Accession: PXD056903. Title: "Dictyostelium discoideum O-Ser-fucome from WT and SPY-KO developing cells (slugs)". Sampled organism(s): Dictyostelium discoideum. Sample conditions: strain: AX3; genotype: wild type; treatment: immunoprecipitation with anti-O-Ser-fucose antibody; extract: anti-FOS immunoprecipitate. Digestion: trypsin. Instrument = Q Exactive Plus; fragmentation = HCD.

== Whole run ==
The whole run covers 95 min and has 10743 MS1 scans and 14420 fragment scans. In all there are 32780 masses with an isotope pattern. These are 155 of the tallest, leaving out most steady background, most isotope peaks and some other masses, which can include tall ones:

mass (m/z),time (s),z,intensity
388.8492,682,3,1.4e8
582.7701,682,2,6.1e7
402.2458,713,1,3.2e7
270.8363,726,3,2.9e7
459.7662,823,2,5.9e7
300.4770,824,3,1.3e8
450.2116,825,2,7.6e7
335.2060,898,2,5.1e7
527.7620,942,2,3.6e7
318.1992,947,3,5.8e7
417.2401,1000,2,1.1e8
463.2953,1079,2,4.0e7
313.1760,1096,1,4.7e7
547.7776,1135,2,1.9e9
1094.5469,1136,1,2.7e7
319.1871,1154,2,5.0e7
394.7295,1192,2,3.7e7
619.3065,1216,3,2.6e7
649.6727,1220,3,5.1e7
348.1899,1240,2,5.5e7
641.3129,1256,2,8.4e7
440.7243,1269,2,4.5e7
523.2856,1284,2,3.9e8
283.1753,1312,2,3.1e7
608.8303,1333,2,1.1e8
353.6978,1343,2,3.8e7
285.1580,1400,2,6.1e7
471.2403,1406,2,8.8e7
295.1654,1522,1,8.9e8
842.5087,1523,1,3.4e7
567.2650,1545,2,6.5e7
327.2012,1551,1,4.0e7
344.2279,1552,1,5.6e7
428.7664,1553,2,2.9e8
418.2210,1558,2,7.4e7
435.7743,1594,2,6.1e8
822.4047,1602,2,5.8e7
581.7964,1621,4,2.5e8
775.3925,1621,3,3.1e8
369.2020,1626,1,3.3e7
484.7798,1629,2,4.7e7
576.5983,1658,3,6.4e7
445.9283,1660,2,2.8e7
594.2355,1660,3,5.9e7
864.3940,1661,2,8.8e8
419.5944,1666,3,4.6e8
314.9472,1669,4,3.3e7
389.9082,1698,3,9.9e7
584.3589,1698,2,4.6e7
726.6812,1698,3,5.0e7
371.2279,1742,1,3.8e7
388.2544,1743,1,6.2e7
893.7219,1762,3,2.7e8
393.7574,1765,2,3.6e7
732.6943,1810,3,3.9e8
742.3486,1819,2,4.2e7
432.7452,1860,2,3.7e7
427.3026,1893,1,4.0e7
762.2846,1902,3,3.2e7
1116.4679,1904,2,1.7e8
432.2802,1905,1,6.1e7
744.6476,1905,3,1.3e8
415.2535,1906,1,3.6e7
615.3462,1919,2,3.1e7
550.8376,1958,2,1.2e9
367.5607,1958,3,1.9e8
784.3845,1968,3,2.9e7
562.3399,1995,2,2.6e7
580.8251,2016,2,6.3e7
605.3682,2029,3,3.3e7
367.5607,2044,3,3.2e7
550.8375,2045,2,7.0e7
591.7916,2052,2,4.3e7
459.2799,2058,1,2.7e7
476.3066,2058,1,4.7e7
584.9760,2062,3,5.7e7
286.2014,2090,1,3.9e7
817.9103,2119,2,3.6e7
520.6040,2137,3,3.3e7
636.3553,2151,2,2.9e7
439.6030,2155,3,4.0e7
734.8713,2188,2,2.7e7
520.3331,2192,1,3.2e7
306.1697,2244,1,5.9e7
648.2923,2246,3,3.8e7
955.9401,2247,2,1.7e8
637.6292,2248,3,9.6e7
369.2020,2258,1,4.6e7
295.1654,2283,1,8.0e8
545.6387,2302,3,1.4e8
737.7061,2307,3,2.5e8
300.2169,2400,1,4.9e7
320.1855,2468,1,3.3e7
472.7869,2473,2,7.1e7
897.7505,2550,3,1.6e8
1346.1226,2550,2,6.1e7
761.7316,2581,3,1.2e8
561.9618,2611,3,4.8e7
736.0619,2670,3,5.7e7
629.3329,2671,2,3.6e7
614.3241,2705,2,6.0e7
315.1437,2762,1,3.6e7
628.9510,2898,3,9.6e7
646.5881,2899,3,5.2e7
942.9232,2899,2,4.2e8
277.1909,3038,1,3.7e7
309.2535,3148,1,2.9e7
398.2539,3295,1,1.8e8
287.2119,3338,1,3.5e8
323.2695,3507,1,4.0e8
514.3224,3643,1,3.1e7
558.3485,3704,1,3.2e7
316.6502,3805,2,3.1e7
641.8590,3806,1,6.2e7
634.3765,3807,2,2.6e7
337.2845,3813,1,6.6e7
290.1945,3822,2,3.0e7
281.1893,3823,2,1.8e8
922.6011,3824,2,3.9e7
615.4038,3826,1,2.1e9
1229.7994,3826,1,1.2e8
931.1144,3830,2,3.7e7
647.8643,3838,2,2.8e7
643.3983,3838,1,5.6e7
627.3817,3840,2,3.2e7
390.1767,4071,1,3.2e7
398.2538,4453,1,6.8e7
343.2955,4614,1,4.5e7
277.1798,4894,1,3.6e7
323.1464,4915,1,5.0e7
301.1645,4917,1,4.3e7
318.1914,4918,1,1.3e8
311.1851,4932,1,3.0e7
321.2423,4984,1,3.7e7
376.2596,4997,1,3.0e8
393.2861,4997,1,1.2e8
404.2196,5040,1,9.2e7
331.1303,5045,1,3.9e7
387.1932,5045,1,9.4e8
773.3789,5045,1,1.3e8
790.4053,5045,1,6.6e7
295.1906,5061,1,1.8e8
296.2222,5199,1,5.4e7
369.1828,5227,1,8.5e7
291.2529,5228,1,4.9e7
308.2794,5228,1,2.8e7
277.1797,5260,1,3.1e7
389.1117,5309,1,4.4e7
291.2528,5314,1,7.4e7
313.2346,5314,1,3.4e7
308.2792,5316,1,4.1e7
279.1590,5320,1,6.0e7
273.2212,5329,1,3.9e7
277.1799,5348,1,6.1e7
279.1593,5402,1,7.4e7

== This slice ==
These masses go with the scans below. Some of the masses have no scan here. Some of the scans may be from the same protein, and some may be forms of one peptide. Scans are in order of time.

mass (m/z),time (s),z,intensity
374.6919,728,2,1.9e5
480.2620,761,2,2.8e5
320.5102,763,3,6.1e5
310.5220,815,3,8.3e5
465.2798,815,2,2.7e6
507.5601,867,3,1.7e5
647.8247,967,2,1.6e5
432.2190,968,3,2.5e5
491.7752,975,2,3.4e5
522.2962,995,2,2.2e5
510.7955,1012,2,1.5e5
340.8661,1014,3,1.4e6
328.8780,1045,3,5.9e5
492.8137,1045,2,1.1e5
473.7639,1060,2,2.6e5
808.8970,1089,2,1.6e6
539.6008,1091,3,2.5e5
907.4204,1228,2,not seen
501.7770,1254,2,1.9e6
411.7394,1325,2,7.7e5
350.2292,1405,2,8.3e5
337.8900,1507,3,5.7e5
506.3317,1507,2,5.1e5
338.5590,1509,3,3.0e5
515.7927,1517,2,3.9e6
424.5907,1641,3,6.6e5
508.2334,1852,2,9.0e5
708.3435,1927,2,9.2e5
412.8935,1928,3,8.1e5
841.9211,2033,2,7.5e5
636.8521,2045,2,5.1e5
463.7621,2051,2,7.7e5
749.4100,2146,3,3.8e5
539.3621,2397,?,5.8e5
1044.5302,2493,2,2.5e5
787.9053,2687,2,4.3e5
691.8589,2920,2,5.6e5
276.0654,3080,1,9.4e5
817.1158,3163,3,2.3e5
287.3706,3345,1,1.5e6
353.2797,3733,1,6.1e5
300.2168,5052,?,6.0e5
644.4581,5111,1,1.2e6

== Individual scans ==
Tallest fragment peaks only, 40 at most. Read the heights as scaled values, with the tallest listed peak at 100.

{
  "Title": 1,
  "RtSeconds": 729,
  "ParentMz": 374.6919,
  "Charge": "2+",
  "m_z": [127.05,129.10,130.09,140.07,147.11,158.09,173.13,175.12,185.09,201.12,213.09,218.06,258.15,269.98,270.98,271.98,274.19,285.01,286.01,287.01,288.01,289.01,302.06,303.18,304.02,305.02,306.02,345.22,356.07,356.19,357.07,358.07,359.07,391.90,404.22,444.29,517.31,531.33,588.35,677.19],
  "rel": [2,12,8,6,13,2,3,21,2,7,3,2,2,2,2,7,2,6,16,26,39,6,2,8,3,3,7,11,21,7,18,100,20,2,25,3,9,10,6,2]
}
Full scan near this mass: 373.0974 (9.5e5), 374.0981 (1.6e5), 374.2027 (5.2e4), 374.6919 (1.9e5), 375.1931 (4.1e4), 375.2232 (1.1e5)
Assigned peaks: [(175.12, "y1"), (345.22, "y3"), (531.33, "y5"), (588.35, "y6"), (444.29, "y4"), (274.19, "y2"), (218.06, "b2"), (158.09, "y1-NH3")]
Likeliest peptide: C(cam)GSVAVR
Confidence: 90%
Alternatives: none

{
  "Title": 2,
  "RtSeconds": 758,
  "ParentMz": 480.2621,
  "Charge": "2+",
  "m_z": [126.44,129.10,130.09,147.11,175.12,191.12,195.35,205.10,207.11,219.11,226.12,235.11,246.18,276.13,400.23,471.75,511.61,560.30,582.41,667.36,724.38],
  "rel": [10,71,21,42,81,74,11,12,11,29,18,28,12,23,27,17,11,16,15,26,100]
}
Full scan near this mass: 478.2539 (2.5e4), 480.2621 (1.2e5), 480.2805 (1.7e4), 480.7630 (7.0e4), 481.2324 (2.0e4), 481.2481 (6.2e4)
Assigned peaks: [(724.38, "y7-NH3"), (175.12, "y1"), (191.12, "a2"), (219.11, "b2"), (400.23, "y3"), (667.36, "y6-NH3"), (276.13, "b3"), (226.12, "internal PQ"), (471.75, "parent-NH3++"), (560.30, "b6"), (205.10, "internal FG")]
Likeliest peptide: AFGAGRPQR
Confidence: 95%
Alternatives: none

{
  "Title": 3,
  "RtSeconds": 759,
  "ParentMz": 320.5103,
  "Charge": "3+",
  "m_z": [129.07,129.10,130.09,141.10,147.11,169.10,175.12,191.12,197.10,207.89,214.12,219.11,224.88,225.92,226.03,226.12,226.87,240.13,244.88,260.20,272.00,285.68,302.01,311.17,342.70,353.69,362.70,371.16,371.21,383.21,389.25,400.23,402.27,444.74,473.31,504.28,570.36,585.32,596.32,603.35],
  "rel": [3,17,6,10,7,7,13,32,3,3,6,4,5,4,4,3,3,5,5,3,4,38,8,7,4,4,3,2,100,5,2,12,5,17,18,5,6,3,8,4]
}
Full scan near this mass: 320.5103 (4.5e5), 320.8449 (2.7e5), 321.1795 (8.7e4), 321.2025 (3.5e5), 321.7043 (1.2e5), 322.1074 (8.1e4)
Same neutral mass as scan 2, at another charge and at about the same time. Recurring here: scan 2's b2, y1 and y3.
Assigned peaks: [(371.21, "y7++"), (191.12, "a2"), (444.74, "y8++"), (175.12, "y1"), (400.23, "y3"), (596.32, "y5-NH3"), (383.21, "y3-NH3"), (342.70, "y6++"), (219.11, "b2"), (129.07, "internal GA"), (362.70, "y7-NH3++"), (226.12, "internal PQ")]
Likeliest peptide: AFGAGRPQR
Confidence: 99%
Alternatives: none
Likely interfering peptide: APAAAIK [z=2] - y1 147.11, b2 169.10, b3 240.13, y2 260.20, b4 311.17, y4 402.27, y5 473.31, y6 570.36

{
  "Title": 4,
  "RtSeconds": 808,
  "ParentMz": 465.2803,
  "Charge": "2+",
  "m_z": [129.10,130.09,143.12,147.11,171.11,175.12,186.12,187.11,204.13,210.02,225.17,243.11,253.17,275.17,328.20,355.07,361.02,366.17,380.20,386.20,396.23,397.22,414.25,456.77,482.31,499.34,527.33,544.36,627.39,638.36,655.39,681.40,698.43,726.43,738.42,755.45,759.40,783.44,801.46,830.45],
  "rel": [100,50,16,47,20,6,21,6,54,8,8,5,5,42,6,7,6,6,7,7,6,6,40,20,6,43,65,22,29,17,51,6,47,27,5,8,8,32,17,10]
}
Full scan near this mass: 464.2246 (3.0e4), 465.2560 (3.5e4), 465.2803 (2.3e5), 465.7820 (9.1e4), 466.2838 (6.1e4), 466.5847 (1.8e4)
Assigned peaks: [(129.10, "y1-H2O"), (527.33, "b5"), (204.13, "y2"), (655.39, "b6"), (130.09, "y1-NH3"), (147.11, "y1"), (698.43, "a7"), (499.34, "a5"), (275.17, "y3"), (414.25, "b4"), (783.44, "b8"), (627.39, "a6"), (726.43, "b7"), (186.12, "y2-H2O"), (456.77, "parent-NH3++"), (171.11, "internal LG"), (638.36, "b6-NH3"), (143.12, "internal LG-CO"), (755.45, "a8"), (386.20, "y4-NH3"), (396.23, "b4-H2O"), (187.11, "y2-NH3"), (328.20, "b6++"), (397.22, "b4-NH3"), (253.17, "b2-NH3")]
Likeliest peptide: RLGSIQAGK
Confidence: 85%
Alternatives: none

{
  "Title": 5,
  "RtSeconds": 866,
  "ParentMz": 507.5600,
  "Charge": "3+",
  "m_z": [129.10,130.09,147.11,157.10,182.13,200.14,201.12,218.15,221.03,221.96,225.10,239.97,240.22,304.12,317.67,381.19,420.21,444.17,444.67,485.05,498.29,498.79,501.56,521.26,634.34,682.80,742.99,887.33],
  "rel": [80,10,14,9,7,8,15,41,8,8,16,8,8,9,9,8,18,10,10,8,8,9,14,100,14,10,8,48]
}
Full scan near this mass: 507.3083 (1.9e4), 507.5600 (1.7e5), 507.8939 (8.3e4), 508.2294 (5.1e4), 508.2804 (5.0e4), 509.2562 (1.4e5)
Assigned peaks: [(521.26, "y5"), (129.10, "a2"), (887.33, "b9"), (218.15, "y2"), (420.21, "y4"), (225.10, "internal SH"), (201.12, "y2-NH3"), (147.11, "y1"), (501.56, "parent-H2O+++"), (634.34, "y6"), (444.67, "b9++ isotope"), (444.17, "b9++"), (682.80, "y13++"), (130.09, "y1-NH3"), (157.10, "b2"), (317.67, "y6++"), (304.12, "internal TSD"), (381.19, "b4"), (200.14, "y2-H2O")]
Likeliest peptide: GVSHSC(cam)SGDITSDAK
Confidence: 99%
Alternatives: none

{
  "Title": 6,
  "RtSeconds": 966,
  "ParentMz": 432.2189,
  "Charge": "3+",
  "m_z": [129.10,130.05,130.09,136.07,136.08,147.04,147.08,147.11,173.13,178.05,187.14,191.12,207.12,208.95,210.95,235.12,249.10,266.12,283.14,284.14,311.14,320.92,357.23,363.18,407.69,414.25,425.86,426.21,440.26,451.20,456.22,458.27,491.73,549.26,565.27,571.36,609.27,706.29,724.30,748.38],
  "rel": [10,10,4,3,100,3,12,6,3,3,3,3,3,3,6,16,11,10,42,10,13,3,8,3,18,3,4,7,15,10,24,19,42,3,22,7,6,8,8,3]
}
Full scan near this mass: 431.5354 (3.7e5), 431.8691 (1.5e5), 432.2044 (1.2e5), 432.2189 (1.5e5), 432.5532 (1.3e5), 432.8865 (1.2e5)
Assigned peaks: [(458.27, "b4"), (440.26, "b4-H2O"), (129.10, "y1-H2O"), (451.20, "y4"), (357.23, "b3"), (706.29, "y7-H2O"), (724.30, "y7"), (571.36, "b5"), (426.21, "parent-H2O+++"), (609.27, "y6"), (147.11, "y1"), (130.09, "y1-NH3")]
Likeliest peptide: RTVTLDGTSC(cam)GK
Confidence: 99%
Alternatives: none

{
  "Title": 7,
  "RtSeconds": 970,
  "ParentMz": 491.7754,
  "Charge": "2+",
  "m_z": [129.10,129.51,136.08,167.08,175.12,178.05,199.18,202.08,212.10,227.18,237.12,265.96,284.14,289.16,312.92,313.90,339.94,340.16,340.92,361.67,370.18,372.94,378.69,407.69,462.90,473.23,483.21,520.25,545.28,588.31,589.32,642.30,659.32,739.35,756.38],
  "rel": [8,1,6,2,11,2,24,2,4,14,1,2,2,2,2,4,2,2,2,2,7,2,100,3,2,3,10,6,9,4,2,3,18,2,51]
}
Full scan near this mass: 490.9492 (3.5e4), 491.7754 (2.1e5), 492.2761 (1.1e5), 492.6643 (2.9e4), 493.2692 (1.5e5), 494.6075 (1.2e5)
Assigned peaks: [(378.69, "y6++"), (756.38, "y6"), (199.18, "a2"), (659.32, "y5"), (227.18, "b2"), (175.12, "y1"), (545.28, "y4"), (370.18, "y6-NH3++"), (212.10, "internal PN"), (642.30, "y5-NH3"), (739.35, "y6-NH3"), (340.16, "internal PNQ"), (289.16, "y2")]
Likeliest peptide: LLPNQQNR
Confidence: 98%
Alternatives: none

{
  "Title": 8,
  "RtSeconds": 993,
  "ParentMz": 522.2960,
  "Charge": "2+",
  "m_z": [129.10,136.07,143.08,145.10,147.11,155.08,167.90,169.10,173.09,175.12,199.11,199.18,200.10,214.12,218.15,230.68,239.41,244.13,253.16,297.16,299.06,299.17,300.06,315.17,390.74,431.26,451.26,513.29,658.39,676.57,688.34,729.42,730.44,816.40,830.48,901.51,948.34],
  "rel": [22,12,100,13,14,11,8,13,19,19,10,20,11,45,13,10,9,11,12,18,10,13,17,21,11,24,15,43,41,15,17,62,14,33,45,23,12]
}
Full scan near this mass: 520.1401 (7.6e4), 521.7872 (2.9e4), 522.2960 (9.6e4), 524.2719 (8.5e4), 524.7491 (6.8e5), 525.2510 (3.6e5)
Assigned peaks: [(143.08, "b2"), (729.42, "y7"), (830.48, "y8"), (214.12, "b3"), (513.29, "parent-H2O++"), (658.39, "y6"), (431.26, "y4"), (901.51, "y9"), (129.10, "y1-H2O"), (315.17, "b4"), (173.09, "internal AT"), (297.16, "b4-H2O"), (451.26, "y9++"), (147.11, "y1"), (218.15, "y2"), (145.10, "internal AT-CO"), (244.13, "internal AAT"), (200.10, "internal AQ"), (155.08, "internal AT-H2O")]
Likeliest peptide: AAATAQVNVAK
Confidence: 99%
Alternatives: none

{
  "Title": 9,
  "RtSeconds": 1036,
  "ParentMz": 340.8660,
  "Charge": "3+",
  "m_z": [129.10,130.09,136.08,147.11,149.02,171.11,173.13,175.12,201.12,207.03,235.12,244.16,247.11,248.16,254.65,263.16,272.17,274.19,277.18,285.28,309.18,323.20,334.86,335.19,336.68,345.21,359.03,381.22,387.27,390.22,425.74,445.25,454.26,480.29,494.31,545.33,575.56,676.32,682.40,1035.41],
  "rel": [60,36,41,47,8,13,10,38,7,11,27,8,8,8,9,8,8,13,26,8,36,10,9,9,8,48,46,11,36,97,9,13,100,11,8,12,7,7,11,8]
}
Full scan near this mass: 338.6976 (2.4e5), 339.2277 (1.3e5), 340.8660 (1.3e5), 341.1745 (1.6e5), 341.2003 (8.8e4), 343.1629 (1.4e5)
Assigned peaks: [(454.26, "y9++"), (390.22, "y7++"), (129.10, "y1-H2O"), (345.21, "y3"), (147.11, "y1"), (130.09, "y1-NH3"), (235.12, "internal PH"), (445.25, "y9-H2O++"), (171.11, "b2"), (545.33, "y5"), (381.22, "y7-H2O++"), (173.13, "internal TV-CO"), (335.19, "parent-NH3+++"), (425.74, "y8++"), (334.86, "parent-H2O+++"), (248.16, "y2"), (201.12, "internal TV")]
Likeliest peptide: LGAPHTVPTK
Confidence: 99%
Alternatives: none

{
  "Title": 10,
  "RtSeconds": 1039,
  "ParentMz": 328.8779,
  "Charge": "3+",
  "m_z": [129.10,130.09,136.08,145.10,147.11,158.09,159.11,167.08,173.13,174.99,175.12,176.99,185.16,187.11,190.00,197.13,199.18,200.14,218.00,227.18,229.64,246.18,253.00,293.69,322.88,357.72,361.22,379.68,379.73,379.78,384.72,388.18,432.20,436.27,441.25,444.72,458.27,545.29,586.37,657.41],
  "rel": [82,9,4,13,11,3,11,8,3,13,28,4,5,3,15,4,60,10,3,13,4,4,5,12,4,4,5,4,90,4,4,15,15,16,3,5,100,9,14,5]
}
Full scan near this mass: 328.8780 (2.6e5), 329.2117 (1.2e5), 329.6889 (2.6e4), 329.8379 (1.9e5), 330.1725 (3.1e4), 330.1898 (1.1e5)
Assigned peaks: [(458.27, "y4"), (379.73, "y7++"), (199.18, "a2"), (175.12, "y1"), (436.27, "y8++"), (586.37, "y5"), (227.18, "b2"), (293.69, "y5++"), (159.11, "internal SV-CO"), (200.14, "internal AK"), (361.22, "y3"), (657.41, "y6"), (229.64, "y4++"), (322.88, "parent-H2O+++"), (441.25, "y4-NH3"), (187.11, "internal SV"), (158.09, "y1-NH3")]
Likeliest peptide: LITAKPSVR
Confidence: 99%
Alternatives: none

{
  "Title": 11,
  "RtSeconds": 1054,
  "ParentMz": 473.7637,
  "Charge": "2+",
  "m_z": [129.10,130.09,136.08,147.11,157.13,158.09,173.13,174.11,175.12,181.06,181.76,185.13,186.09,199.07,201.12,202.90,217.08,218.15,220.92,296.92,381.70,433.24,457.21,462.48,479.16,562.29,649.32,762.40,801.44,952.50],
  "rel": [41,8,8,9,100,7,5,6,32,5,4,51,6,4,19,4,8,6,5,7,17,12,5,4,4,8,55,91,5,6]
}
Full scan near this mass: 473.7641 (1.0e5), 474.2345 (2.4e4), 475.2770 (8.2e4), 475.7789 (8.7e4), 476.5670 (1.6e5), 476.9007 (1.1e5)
Assigned peaks: [(157.13, "a2"), (762.40, "y7"), (649.32, "y6"), (185.13, "b2"), (129.10, "y1-H2O"), (201.12, "y2-NH3"), (381.70, "y7++"), (433.24, "y4"), (147.11, "y1"), (130.09, "y1-NH3"), (217.08, "internal SE"), (218.15, "y2")]
Likeliest peptide: AIISESQAK
Confidence: 98%
Alternatives: none

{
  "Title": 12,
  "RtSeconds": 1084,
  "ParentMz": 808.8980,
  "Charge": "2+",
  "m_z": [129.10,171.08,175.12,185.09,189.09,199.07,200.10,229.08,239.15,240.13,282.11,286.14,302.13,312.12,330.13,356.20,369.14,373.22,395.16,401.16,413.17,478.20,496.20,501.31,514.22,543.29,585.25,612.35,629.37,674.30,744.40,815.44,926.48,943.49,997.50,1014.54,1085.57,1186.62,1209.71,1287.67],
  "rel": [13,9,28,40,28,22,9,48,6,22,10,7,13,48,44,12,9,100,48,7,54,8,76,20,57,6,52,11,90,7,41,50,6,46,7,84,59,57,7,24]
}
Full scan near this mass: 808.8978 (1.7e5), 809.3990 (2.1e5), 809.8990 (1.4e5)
Assigned peaks: [(373.22, "y3"), (629.37, "y5"), (1014.54, "y9"), (1085.57, "y10"), (514.22, "b5-H2O"), (1186.62, "y11"), (413.17, "b4-H2O"), (585.25, "b6-H2O"), (815.44, "y7"), (229.08, "b2"), (312.12, "b3-H2O"), (943.49, "y8"), (330.13, "b3"), (744.40, "y6"), (175.12, "y1"), (1287.67, "y12"), (501.31, "y4"), (302.13, "a3"), (356.20, "y3-NH3"), (612.35, "y5-NH3"), (200.10, "internal AQ"), (674.30, "b7"), (997.50, "y9-NH3"), (926.48, "y8-NH3"), (543.29, "y10++")]
Likeliest peptide: (ac)-ADTTTAAQADQKPTR
Confidence: 99%
Alternatives: none

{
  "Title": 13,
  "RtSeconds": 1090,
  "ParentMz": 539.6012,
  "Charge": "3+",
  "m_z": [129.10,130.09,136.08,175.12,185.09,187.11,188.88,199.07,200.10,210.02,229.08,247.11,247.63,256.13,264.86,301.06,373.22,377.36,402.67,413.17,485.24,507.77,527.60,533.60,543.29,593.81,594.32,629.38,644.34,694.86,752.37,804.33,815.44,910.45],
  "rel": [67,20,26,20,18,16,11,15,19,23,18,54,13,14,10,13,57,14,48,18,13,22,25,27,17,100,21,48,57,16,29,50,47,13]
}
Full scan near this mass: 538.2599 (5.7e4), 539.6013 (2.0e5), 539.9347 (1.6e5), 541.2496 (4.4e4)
Same neutral mass as scan 12, at another charge and at about the same time. Recurring here: that scan's b2, y1, y3, y5, y7 and y10++.
Assigned peaks: [(593.81, "y11++"), (373.22, "y3"), (644.34, "y12++"), (629.38, "y5"), (815.44, "y7"), (752.37, "y14++"), (533.60, "parent-H2O+++"), (507.77, "y9++"), (175.12, "y1"), (200.10, "internal AQ"), (413.17, "b4-H2O"), (229.08, "b2"), (543.29, "y10++"), (694.86, "y13++")]
Likeliest peptide: (ac)-ADTTTAAQADQKPTR
Confidence: 99%
Alternatives: none

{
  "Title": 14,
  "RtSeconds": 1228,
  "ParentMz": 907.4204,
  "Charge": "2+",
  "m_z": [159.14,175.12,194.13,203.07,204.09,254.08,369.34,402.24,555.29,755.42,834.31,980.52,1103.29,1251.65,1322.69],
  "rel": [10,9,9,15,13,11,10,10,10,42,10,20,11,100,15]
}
Assigned peaks: [(1251.65, "y11"), (755.42, "y6"), (980.52, "y8"), (203.07, "b2"), (1322.69, "y12"), (834.31, "b9"), (402.24, "y3"), (175.12, "y1")]
Likeliest peptide: SDDSSAPSSPQPQQNIR
Confidence: 90%
Alternatives: none

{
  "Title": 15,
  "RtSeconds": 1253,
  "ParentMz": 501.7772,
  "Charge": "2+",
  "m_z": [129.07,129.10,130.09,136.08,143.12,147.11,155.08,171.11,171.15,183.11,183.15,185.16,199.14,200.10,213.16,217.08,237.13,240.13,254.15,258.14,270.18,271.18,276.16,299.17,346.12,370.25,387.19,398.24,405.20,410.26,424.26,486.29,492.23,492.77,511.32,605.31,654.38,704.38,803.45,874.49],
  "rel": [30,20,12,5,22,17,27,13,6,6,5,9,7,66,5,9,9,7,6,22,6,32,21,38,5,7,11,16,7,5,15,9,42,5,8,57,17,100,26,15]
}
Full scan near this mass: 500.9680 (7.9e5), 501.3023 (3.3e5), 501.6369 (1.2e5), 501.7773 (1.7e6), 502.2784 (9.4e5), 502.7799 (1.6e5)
Assigned peaks: [(704.38, "y6"), (200.10, "b3"), (605.31, "y5"), (492.23, "y4"), (299.17, "b4"), (271.18, "a4"), (129.07, "b2"), (803.45, "y7"), (143.12, "internal AV-CO"), (258.14, "y2-H2O"), (276.16, "y2"), (129.10, "y1-H2O"), (147.11, "y1"), (398.24, "b5"), (874.49, "y8"), (171.11, "internal AV"), (130.09, "y1-NH3"), (387.19, "y3-H2O"), (217.08, "internal SE"), (185.16, "internal VI-CO"), (511.32, "b6"), (199.14, "internal VV"), (405.20, "y3"), (370.25, "a5"), (171.15, "internal VV-CO"), (270.18, "internal AVV"), (492.77, "parent-H2O++"), (213.16, "internal VI"), (346.12, "internal SEE")]
Likeliest peptide: GAAVVISEEK
Confidence: 99%
Alternatives: none

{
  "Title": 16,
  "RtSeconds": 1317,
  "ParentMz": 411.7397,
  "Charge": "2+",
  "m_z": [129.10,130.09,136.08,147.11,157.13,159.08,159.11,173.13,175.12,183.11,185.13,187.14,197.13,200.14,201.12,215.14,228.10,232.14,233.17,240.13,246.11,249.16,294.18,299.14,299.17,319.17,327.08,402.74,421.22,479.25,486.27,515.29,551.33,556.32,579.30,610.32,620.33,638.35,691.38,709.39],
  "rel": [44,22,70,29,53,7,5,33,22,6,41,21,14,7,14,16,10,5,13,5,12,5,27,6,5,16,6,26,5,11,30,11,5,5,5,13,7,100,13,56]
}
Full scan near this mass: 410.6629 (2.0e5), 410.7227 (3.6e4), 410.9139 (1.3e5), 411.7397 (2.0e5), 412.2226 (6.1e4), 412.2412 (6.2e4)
Assigned peaks: [(638.35, "y6"), (709.39, "y7"), (157.13, "a2"), (129.10, "y1-H2O"), (185.13, "b2"), (173.13, "internal TV-CO"), (147.11, "y1"), (294.18, "y2"), (402.74, "parent-H2O++"), (130.09, "y1-NH3"), (201.12, "internal TV"), (691.38, "y7-H2O"), (246.11, "internal SGT"), (228.10, "internal SGT-H2O"), (159.08, "internal AS"), (183.11, "internal TV-H2O")]
Likeliest peptide: IASGTVFK
Confidence: 98%
Alternatives: none

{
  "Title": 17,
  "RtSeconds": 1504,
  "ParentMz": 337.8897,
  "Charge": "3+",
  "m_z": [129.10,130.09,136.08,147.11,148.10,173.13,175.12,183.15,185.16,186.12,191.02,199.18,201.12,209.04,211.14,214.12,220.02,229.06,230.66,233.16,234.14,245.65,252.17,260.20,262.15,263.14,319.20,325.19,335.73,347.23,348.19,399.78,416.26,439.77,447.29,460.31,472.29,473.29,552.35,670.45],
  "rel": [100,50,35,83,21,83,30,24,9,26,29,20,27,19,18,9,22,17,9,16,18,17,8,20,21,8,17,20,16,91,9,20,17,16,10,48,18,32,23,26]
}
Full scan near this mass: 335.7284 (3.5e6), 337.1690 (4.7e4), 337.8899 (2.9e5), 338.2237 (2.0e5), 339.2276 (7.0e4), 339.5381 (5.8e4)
Assigned peaks: [(129.10, "y1-H2O"), (347.23, "y3"), (173.13, "internal LS-CO"), (147.11, "y1"), (130.09, "y1-NH3"), (460.31, "y4"), (201.12, "internal LS"), (670.45, "y6"), (186.12, "a2"), (183.15, "internal PI-CO"), (552.35, "b5"), (399.78, "y7++"), (260.20, "y2"), (325.19, "b3-NH3"), (211.14, "internal PI"), (335.73, "y6++"), (214.12, "b2"), (230.66, "y4++")]
Likeliest peptide: NVKPILSIK
Confidence: 99%
Alternatives: none

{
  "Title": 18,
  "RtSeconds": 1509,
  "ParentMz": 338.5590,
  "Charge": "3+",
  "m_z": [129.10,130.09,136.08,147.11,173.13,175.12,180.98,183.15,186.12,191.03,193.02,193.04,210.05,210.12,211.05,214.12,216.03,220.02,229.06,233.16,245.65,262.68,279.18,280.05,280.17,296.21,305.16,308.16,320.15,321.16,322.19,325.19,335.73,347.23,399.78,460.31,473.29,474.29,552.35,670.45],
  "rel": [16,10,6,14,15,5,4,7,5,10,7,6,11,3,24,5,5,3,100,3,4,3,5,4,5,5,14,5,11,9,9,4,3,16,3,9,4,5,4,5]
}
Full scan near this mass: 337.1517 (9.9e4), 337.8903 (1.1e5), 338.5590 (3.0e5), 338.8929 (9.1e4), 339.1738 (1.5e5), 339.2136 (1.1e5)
Assigned peaks: [(347.23, "y3"), (129.10, "y1-H2O"), (147.11, "y1"), (130.09, "y1-NH3"), (460.31, "y4"), (670.45, "y6"), (186.12, "a2"), (214.12, "b2"), (325.19, "b3-NH3"), (552.35, "b5"), (399.78, "y7++"), (335.73, "y6++")]
Likeliest peptide: NVKPILSIK as its M+2 isotope
Confidence: 99%
Alternatives: none

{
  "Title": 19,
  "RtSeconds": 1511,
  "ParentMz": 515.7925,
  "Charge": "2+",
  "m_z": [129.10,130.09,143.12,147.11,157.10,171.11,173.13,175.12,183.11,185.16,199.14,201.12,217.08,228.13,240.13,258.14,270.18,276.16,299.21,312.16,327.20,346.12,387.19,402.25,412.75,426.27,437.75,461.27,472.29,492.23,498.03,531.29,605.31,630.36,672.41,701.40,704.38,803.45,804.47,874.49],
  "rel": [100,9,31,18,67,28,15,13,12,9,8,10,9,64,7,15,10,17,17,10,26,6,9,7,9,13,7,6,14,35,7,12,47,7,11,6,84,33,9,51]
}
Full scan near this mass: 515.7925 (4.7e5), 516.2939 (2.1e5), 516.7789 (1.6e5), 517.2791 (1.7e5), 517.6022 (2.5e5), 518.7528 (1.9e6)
Assigned peaks: [(129.10, "a2"), (704.38, "y6"), (157.10, "b2"), (228.13, "b3"), (874.49, "y8"), (605.31, "y5"), (492.23, "y4"), (803.45, "y7"), (143.12, "internal VA-CO"), (171.11, "internal VA"), (327.20, "b4"), (147.11, "y1"), (299.21, "a4"), (276.16, "y2"), (258.14, "y2-H2O"), (173.13, "internal IS-CO"), (426.27, "b5"), (183.11, "internal IS-H2O"), (270.18, "internal VAV"), (201.12, "internal IS"), (387.19, "y3-H2O"), (217.08, "internal SE"), (130.09, "y1-NH3"), (199.14, "internal VV"), (437.75, "y8++"), (346.12, "internal SEE")]
Likeliest peptide: GVAVVISEEK
Confidence: 99%
Alternatives: none

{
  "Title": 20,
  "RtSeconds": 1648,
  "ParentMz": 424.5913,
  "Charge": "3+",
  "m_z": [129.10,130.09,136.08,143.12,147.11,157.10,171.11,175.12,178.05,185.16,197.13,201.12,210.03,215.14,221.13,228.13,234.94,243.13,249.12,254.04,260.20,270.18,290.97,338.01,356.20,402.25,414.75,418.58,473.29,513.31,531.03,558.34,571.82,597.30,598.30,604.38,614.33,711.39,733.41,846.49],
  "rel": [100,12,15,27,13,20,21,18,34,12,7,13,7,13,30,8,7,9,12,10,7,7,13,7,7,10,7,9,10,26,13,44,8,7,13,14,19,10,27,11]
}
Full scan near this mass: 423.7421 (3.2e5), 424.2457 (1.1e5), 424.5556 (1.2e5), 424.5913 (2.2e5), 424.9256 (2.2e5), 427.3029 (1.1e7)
Relative to scan 19, this peptide measures about 241.18 Da heavier. Shared peaks include scan 19's b2, b3 and y1. Moved by the same mass, divided by the ion's charge: that scan's y4 to 733.41 (y6 here), y5 to 846.49 (y7 here), y8++ to 558.34 (y10++ here).
Assigned peaks: [(129.10, "a2"), (558.34, "y10++"), (733.41, "y6"), (157.10, "b2"), (147.11, "y1"), (130.09, "y1-NH3"), (846.49, "y7"), (473.29, "y8++"), (228.13, "b3"), (260.20, "y2"), (270.18, "internal VAV"), (414.75, "y7-H2O++")]
Likeliest peptide: GVAVVISEEKLK
Confidence: 95%
Alternatives: none

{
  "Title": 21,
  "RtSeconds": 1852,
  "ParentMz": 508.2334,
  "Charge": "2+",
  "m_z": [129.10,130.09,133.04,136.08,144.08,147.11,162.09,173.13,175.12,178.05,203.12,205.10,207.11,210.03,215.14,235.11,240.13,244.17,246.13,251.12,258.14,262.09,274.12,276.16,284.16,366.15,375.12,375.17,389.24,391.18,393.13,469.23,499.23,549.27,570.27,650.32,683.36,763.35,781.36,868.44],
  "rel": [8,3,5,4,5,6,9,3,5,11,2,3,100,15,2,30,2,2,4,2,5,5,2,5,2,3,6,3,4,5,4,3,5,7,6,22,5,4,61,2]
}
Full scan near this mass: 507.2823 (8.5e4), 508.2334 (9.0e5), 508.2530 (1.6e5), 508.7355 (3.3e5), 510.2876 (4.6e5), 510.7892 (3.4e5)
Assigned peaks: [(207.11, "a2"), (781.36, "y6"), (235.11, "b2"), (650.32, "y5"), (129.10, "y1-H2O"), (549.27, "y4"), (147.11, "y1"), (375.12, "internal MTC(cam)-H2O"), (133.04, "Imm-C(cam)"), (258.14, "y2-H2O"), (499.23, "parent-H2O++"), (276.16, "y2"), (262.09, "internal TC(cam)"), (391.18, "y6++"), (246.13, "internal C(cam)L-CO"), (393.13, "internal MTC(cam)"), (763.35, "y6-H2O"), (389.24, "y3"), (130.09, "y1-NH3"), (366.15, "b3"), (375.17, "internal TC(cam)L"), (274.12, "internal C(cam)L")]
Likeliest peptide: SFMTC(cam)LEK
Confidence: 99%
Alternatives: none

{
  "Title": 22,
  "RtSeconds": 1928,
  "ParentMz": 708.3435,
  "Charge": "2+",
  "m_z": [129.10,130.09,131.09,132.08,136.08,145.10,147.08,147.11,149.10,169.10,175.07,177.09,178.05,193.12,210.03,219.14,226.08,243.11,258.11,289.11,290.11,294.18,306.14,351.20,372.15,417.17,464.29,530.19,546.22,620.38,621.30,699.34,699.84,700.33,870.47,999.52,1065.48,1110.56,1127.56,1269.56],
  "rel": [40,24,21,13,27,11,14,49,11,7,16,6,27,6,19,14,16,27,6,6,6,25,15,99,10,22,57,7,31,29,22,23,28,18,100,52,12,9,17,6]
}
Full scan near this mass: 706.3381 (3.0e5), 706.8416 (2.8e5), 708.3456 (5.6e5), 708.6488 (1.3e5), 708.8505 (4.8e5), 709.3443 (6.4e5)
Assigned peaks: [(870.47, "y8"), (351.20, "y3"), (464.29, "y4"), (999.52, "y9"), (147.11, "y1"), (129.10, "y1-H2O"), (546.22, "b5"), (620.38, "y6"), (699.84, "parent-NH3++"), (136.08, "Imm-Y"), (243.11, "internal NQ"), (294.18, "y2"), (130.09, "y1-NH3"), (699.34, "parent-H2O++"), (621.30, "y11++"), (417.17, "b4"), (1127.56, "y10"), (175.07, "b2"), (147.08, "a2"), (1065.48, "b10"), (372.15, "internal NQE"), (1110.56, "y10-NH3"), (258.11, "internal QE"), (1269.56, "b12"), (289.11, "b3")]
Likeliest peptide: SSNQEYSGVIGFK
Confidence: 99%
Alternatives: none

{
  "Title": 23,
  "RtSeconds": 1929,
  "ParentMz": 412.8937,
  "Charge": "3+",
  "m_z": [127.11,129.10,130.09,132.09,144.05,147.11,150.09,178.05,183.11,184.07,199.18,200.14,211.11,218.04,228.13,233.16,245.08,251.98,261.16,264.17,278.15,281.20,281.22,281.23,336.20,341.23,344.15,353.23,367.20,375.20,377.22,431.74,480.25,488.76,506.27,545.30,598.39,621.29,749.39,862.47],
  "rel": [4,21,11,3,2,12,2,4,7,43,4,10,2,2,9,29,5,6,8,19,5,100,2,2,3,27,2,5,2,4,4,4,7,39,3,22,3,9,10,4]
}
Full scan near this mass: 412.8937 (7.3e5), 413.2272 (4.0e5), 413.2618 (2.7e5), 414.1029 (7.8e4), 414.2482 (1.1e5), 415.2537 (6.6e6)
Assigned peaks: [(488.76, "y8++"), (233.16, "a2"), (545.30, "y9++"), (129.10, "y1-H2O"), (147.11, "y1"), (130.09, "y1-NH3"), (749.39, "y6"), (621.29, "y5"), (261.16, "b2"), (480.25, "y8-NH3++"), (278.15, "y2"), (431.74, "y7++"), (862.47, "y7"), (375.20, "b3"), (377.22, "y3"), (506.27, "y4"), (344.15, "internal DEV")]
Likeliest peptide: FLNLKDEVMK
Confidence: 99%
Alternatives: none

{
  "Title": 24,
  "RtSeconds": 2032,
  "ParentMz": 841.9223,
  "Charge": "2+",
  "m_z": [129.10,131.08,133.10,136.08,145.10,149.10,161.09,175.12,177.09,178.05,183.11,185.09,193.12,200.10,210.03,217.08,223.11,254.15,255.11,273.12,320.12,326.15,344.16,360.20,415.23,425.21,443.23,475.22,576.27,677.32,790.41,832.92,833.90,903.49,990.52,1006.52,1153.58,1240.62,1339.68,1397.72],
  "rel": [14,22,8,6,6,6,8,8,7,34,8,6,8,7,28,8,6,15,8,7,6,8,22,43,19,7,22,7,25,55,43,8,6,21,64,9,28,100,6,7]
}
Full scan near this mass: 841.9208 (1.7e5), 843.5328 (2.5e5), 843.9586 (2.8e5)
Assigned peaks: [(1240.62, "y11"), (990.52, "y9"), (677.32, "y6"), (790.41, "y7"), (360.20, "y3"), (1153.58, "y10"), (576.27, "y5"), (443.23, "b6"), (344.16, "b5"), (903.49, "y8"), (415.23, "a6"), (1006.52, "b11"), (326.15, "b5-H2O"), (832.92, "parent-H2O++"), (175.12, "y1"), (217.08, "internal TD"), (475.22, "y4"), (425.21, "b6-H2O"), (273.12, "internal GASG"), (200.10, "b3"), (1339.68, "y12"), (136.08, "Imm-Y")]
Likeliest peptide: AGASGVSYSLLTTDNAR
Confidence: 99%
Alternatives: none

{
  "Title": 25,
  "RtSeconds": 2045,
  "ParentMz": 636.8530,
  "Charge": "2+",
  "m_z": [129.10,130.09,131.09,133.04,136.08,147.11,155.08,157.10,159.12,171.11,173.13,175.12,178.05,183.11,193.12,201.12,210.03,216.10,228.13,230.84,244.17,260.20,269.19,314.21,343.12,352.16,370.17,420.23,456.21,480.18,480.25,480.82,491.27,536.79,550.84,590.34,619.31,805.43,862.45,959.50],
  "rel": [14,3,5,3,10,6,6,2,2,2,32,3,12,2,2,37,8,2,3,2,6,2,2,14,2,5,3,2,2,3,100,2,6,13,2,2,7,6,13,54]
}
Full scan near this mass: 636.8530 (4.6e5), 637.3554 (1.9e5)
Assigned peaks: [(480.25, "y10++"), (959.50, "y10"), (201.12, "b2"), (173.13, "a2"), (129.10, "y1-H2O"), (314.21, "b3"), (536.79, "y11++"), (862.45, "y9"), (147.11, "y1"), (805.43, "y8"), (155.08, "internal PG"), (491.27, "y4"), (130.09, "y1-NH3"), (370.17, "internal PGGGT"), (133.04, "Imm-C(cam)"), (260.20, "y2"), (216.10, "internal GGT"), (171.11, "internal VA"), (590.34, "y5"), (420.23, "y3"), (183.11, "b2-H2O")]
Likeliest peptide: SIIPGGGTVAC(cam)LK
Confidence: 99%
Alternatives: none

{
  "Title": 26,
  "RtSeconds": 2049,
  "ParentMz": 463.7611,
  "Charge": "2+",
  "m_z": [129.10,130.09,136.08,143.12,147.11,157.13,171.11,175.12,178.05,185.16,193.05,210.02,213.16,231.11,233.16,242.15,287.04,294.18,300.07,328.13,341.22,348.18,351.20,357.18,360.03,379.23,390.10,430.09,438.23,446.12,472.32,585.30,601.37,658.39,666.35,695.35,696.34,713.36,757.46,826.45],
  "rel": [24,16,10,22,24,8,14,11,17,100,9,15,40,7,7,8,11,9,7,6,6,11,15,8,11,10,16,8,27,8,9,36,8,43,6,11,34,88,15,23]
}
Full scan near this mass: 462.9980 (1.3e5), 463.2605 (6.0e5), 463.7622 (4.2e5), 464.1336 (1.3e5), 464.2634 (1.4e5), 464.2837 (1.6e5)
Assigned peaks: [(185.16, "a2"), (713.36, "y6"), (213.16, "b2"), (585.30, "y5"), (696.34, "y6-NH3"), (438.23, "y4"), (147.11, "y1"), (129.10, "y1-H2O"), (826.45, "y7"), (130.09, "y1-NH3"), (351.20, "y3"), (695.35, "y6-H2O"), (348.18, "y6-H2O++"), (294.18, "y2"), (357.18, "y6++"), (242.15, "internal LQ"), (341.22, "b3")]
Likeliest peptide: VLQFSGFK as its M+1 isotope
Confidence: 99%
Alternatives: none

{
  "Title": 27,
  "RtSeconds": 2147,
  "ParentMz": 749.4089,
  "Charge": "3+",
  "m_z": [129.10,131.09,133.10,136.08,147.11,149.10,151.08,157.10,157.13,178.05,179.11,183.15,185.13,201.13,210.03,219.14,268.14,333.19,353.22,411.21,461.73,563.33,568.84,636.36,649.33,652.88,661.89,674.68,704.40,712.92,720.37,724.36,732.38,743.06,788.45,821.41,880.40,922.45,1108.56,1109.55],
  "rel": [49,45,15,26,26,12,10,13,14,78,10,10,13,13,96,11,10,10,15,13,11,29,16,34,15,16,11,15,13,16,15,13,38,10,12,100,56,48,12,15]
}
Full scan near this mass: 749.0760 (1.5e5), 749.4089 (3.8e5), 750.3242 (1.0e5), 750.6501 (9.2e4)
Assigned peaks: [(821.41, "y8"), (129.10, "y1-H2O"), (922.45, "y9"), (147.11, "y1"), (568.84, "b10++"), (652.88, "b12-H2O++"), (353.22, "b3-NH3"), (724.36, "y7"), (411.21, "y8++"), (1108.56, "y11"), (661.89, "b12++"), (461.73, "y9++")]
Likeliest peptide: QKIPIELSNLSVTPSTSSNTK as its M+2 isotope
Confidence: 90%
Alternatives: none

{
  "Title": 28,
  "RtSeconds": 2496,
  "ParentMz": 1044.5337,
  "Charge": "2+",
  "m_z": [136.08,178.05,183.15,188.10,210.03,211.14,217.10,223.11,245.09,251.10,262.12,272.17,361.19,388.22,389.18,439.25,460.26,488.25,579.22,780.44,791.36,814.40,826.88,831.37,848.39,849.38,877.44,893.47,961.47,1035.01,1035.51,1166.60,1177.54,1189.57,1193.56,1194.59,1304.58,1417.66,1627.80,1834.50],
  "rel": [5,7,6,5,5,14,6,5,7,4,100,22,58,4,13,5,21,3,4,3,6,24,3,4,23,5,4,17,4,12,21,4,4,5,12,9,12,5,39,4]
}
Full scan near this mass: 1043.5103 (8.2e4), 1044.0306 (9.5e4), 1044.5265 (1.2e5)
Assigned peaks: [(262.12, "b2"), (361.19, "b3"), (1627.80, "y17"), (814.40, "y17++"), (848.39, "y10"), (460.26, "b4"), (1035.51, "parent-NH3++"), (211.14, "internal PI"), (1304.58, "y14"), (1035.01, "parent-H2O++"), (245.09, "b2-NH3"), (183.15, "internal PI-CO"), (791.36, "y9"), (1189.57, "y13"), (1417.66, "y15"), (439.25, "internal PIID"), (961.47, "y11"), (831.37, "y10-NH3")]
Likeliest peptide: FNVVPIIDNNIGGGGSGNSQK as its M+1 isotope
Confidence: 90%
Alternatives: none

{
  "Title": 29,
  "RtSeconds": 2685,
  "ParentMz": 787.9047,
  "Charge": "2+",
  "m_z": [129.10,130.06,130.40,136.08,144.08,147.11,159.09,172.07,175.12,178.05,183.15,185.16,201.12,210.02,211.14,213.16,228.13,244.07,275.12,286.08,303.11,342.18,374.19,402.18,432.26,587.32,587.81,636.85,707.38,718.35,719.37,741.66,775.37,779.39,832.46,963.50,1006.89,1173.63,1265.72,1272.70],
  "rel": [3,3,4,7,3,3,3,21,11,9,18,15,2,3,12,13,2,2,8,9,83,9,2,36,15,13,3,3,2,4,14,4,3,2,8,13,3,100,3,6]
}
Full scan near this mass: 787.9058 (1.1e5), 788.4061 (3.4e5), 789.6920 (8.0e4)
Assigned peaks: [(1173.63, "y11"), (303.11, "b3"), (402.18, "b4"), (172.07, "b2"), (183.15, "internal PI-CO"), (432.26, "y4"), (719.37, "y7"), (963.50, "y9"), (587.32, "y11++"), (211.14, "internal PI"), (175.12, "y1"), (342.18, "internal PIM"), (286.08, "b3-NH3"), (832.46, "y8"), (275.12, "a3"), (1272.70, "y12"), (636.85, "y12++"), (144.08, "a2"), (374.19, "a4"), (779.39, "parent-NH3++")]
Likeliest peptide: NGMVPIMIATDVASR
Confidence: 99%
Alternatives: none

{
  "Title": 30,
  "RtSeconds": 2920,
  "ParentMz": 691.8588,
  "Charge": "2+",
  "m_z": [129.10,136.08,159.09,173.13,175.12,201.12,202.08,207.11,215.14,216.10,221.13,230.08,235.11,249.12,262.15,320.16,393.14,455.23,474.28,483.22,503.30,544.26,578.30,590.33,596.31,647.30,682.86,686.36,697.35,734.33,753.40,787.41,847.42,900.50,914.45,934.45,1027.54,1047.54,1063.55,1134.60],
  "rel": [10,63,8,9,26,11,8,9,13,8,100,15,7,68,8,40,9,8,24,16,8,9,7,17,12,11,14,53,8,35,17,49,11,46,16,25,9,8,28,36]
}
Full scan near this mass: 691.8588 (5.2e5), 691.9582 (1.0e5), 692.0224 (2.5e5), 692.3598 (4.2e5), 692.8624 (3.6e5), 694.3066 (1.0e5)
Assigned peaks: [(221.13, "a2"), (249.12, "b2"), (136.08, "Imm-Y"), (686.36, "y5"), (787.41, "y6"), (900.50, "y7"), (320.16, "b3"), (1134.60, "y9"), (1063.55, "y8"), (175.12, "y1"), (474.28, "y3"), (483.22, "b4"), (682.86, "parent-H2O++"), (215.14, "internal LT"), (596.31, "b5"), (207.11, "internal AY-CO"), (455.23, "a4"), (159.09, "Imm-W"), (697.35, "b6"), (235.11, "internal AY"), (578.30, "b5-H2O")]
Likeliest peptide: TFAYLTPDLWR
Confidence: 99%
Alternatives: none

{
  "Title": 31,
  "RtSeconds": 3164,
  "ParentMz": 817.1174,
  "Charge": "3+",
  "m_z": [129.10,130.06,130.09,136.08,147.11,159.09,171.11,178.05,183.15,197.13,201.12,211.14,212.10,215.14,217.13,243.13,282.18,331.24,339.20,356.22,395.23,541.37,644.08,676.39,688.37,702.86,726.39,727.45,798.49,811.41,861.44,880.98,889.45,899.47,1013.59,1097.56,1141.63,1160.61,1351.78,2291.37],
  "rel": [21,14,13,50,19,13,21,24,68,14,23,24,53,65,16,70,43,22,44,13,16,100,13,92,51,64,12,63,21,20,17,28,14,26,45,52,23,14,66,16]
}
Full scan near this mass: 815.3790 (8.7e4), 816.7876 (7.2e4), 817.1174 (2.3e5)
Assigned peaks: [(541.37, "y5"), (676.39, "y12++"), (243.13, "b2"), (183.15, "internal PI-CO"), (1351.78, "y12"), (215.14, "a2"), (727.45, "y6"), (212.10, "internal PN"), (1097.56, "b11"), (688.37, "b7"), (1013.59, "y9"), (339.20, "internal PIQ"), (282.18, "internal PIA"), (880.98, "y16++"), (899.47, "b9"), (211.14, "internal PI"), (1141.63, "y10"), (331.24, "y3"), (129.10, "y1-H2O"), (798.49, "y7"), (171.11, "internal IG"), (147.11, "y1"), (395.23, "b4-H2O"), (130.09, "y1-NH3"), (159.09, "Imm-W"), (356.22, "b3")]
Likeliest peptide: EIIGAGFPNPTPIQSQAWPIALK as its M+1 isotope
Confidence: 99%
Alternatives: none

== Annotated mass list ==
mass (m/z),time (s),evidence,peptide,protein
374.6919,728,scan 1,C(cam)GSVAVR,rps2
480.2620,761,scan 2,AFGAGRPQR,rps2
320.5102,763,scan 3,AFGAGRPQR,rps2
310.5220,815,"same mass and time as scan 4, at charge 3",RLGSIQAGK,rpl36
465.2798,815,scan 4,RLGSIQAGK,rpl36
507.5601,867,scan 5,GVSHSC(cam)SGDITSDAK,rsc12
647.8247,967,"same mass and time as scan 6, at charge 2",RTVTLDGTSC(cam)GK,rsc12
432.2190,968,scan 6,RTVTLDGTSC(cam)GK,rsc12
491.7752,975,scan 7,LLPNQQNR,Uncharacterized protein (Q54BU8)
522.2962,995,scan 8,AAATAQVNVAK,rsc12
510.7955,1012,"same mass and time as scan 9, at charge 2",LGAPHTVPTK,rps2
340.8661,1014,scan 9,LGAPHTVPTK,rps2
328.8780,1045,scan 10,LITAKPSVR,cnxA
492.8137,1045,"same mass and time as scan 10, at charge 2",LITAKPSVR,cnxA
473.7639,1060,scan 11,AIISESQAK,vacA
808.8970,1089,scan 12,(ac)-ADTTTAAQADQKPTR,rps2
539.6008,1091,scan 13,(ac)-ADTTTAAQADQKPTR,rps2
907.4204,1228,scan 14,SDDSSAPSSPQPQQNIR,Uncharacterized protein (Q54BU8)
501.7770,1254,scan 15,GAAVVISEEK,Uncharacterized protein (Q54BU8)
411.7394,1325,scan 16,IASGTVFK,rsc12
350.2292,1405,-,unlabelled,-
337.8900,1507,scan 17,NVKPILSIK,Uncharacterized protein (Q54BU8)
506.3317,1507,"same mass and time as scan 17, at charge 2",NVKPILSIK,Uncharacterized protein (Q54BU8)
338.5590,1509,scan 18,NVKPILSIK as its M+2 isotope,Uncharacterized protein (Q54BU8)
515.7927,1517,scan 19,GVAVVISEEK,Uncharacterized protein (Q54BU8)
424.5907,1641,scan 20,GVAVVISEEKLK,Uncharacterized protein (Q54BU8)
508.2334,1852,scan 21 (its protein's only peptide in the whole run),SFMTC(cam)LEK,CHCH domain-containing protein (Q54BV1) (rests on one peptide)
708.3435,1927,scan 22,SSNQEYSGVIGFK,cnxA
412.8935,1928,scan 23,FLNLKDEVMK,rps2
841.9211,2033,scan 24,AGASGVSYSLLTTDNAR,ddx17
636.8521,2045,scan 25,SIIPGGGTVAC(cam)LK,Uncharacterized protein (Q54BU8)
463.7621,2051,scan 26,VLQFSGFK as its M+1 isotope,ddx17
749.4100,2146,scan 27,QKIPIELSNLSVTPSTSSNTK as its M+2 isotope,ddx17
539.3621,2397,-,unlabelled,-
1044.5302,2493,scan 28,FNVVPIIDNNIGGGGSGNSQK as its M+1 isotope,Uncharacterized protein (Q54BU8)
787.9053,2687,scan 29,NGMVPIMIATDVASR,ddx17
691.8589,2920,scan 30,TFAYLTPDLWR,rps2
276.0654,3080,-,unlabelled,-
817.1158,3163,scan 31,EIIGAGFPNPTPIQSQAWPIALK as its M+1 isotope,ddx17
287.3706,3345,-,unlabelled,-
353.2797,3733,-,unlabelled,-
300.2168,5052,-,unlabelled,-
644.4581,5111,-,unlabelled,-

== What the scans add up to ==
- Scans 1, 2, 3, 9, 12, 13, 23 and 30: 6 peptides of Small ribosomal subunit protein uS5 (rps2, P27685). These scans cover residues 2-25, 86-95, 161-170, 175-181 and 234-244 of its 265 residues.
- Scans 5, 6, 8 and 16: 4 peptides of Uncharacterized protein (rsc12, Q54Y53). These scans cover residues 24-35, 297-307, 530-544 and 991-998 of its 1062 residues.
- Scans 7, 14, 15, 17, 18, 19, 20, 25 and 28: 8 peptides of Uncharacterized protein (DDB_G0293414, Q54BU8). These scans cover residues 57-66, 174-185, 431-447, 997-1009, 1093-1100, 1188-1196 and 1297-1317 of its 1623 residues.
- Scans 10 and 22: 2 peptides of Calnexin (cnxA, Q55BA8). These scans cover residues 45-57 and 168-176 of its 536 residues.
- Scans 24, 26, 27, 29 and 31: 5 peptides of Probable ATP-dependent RNA helicase ddx17 (ddx17, Q54CE0). These scans cover residues 398-420, 648-655, 677-691, 723-739 and 753-773 of its 785 residues.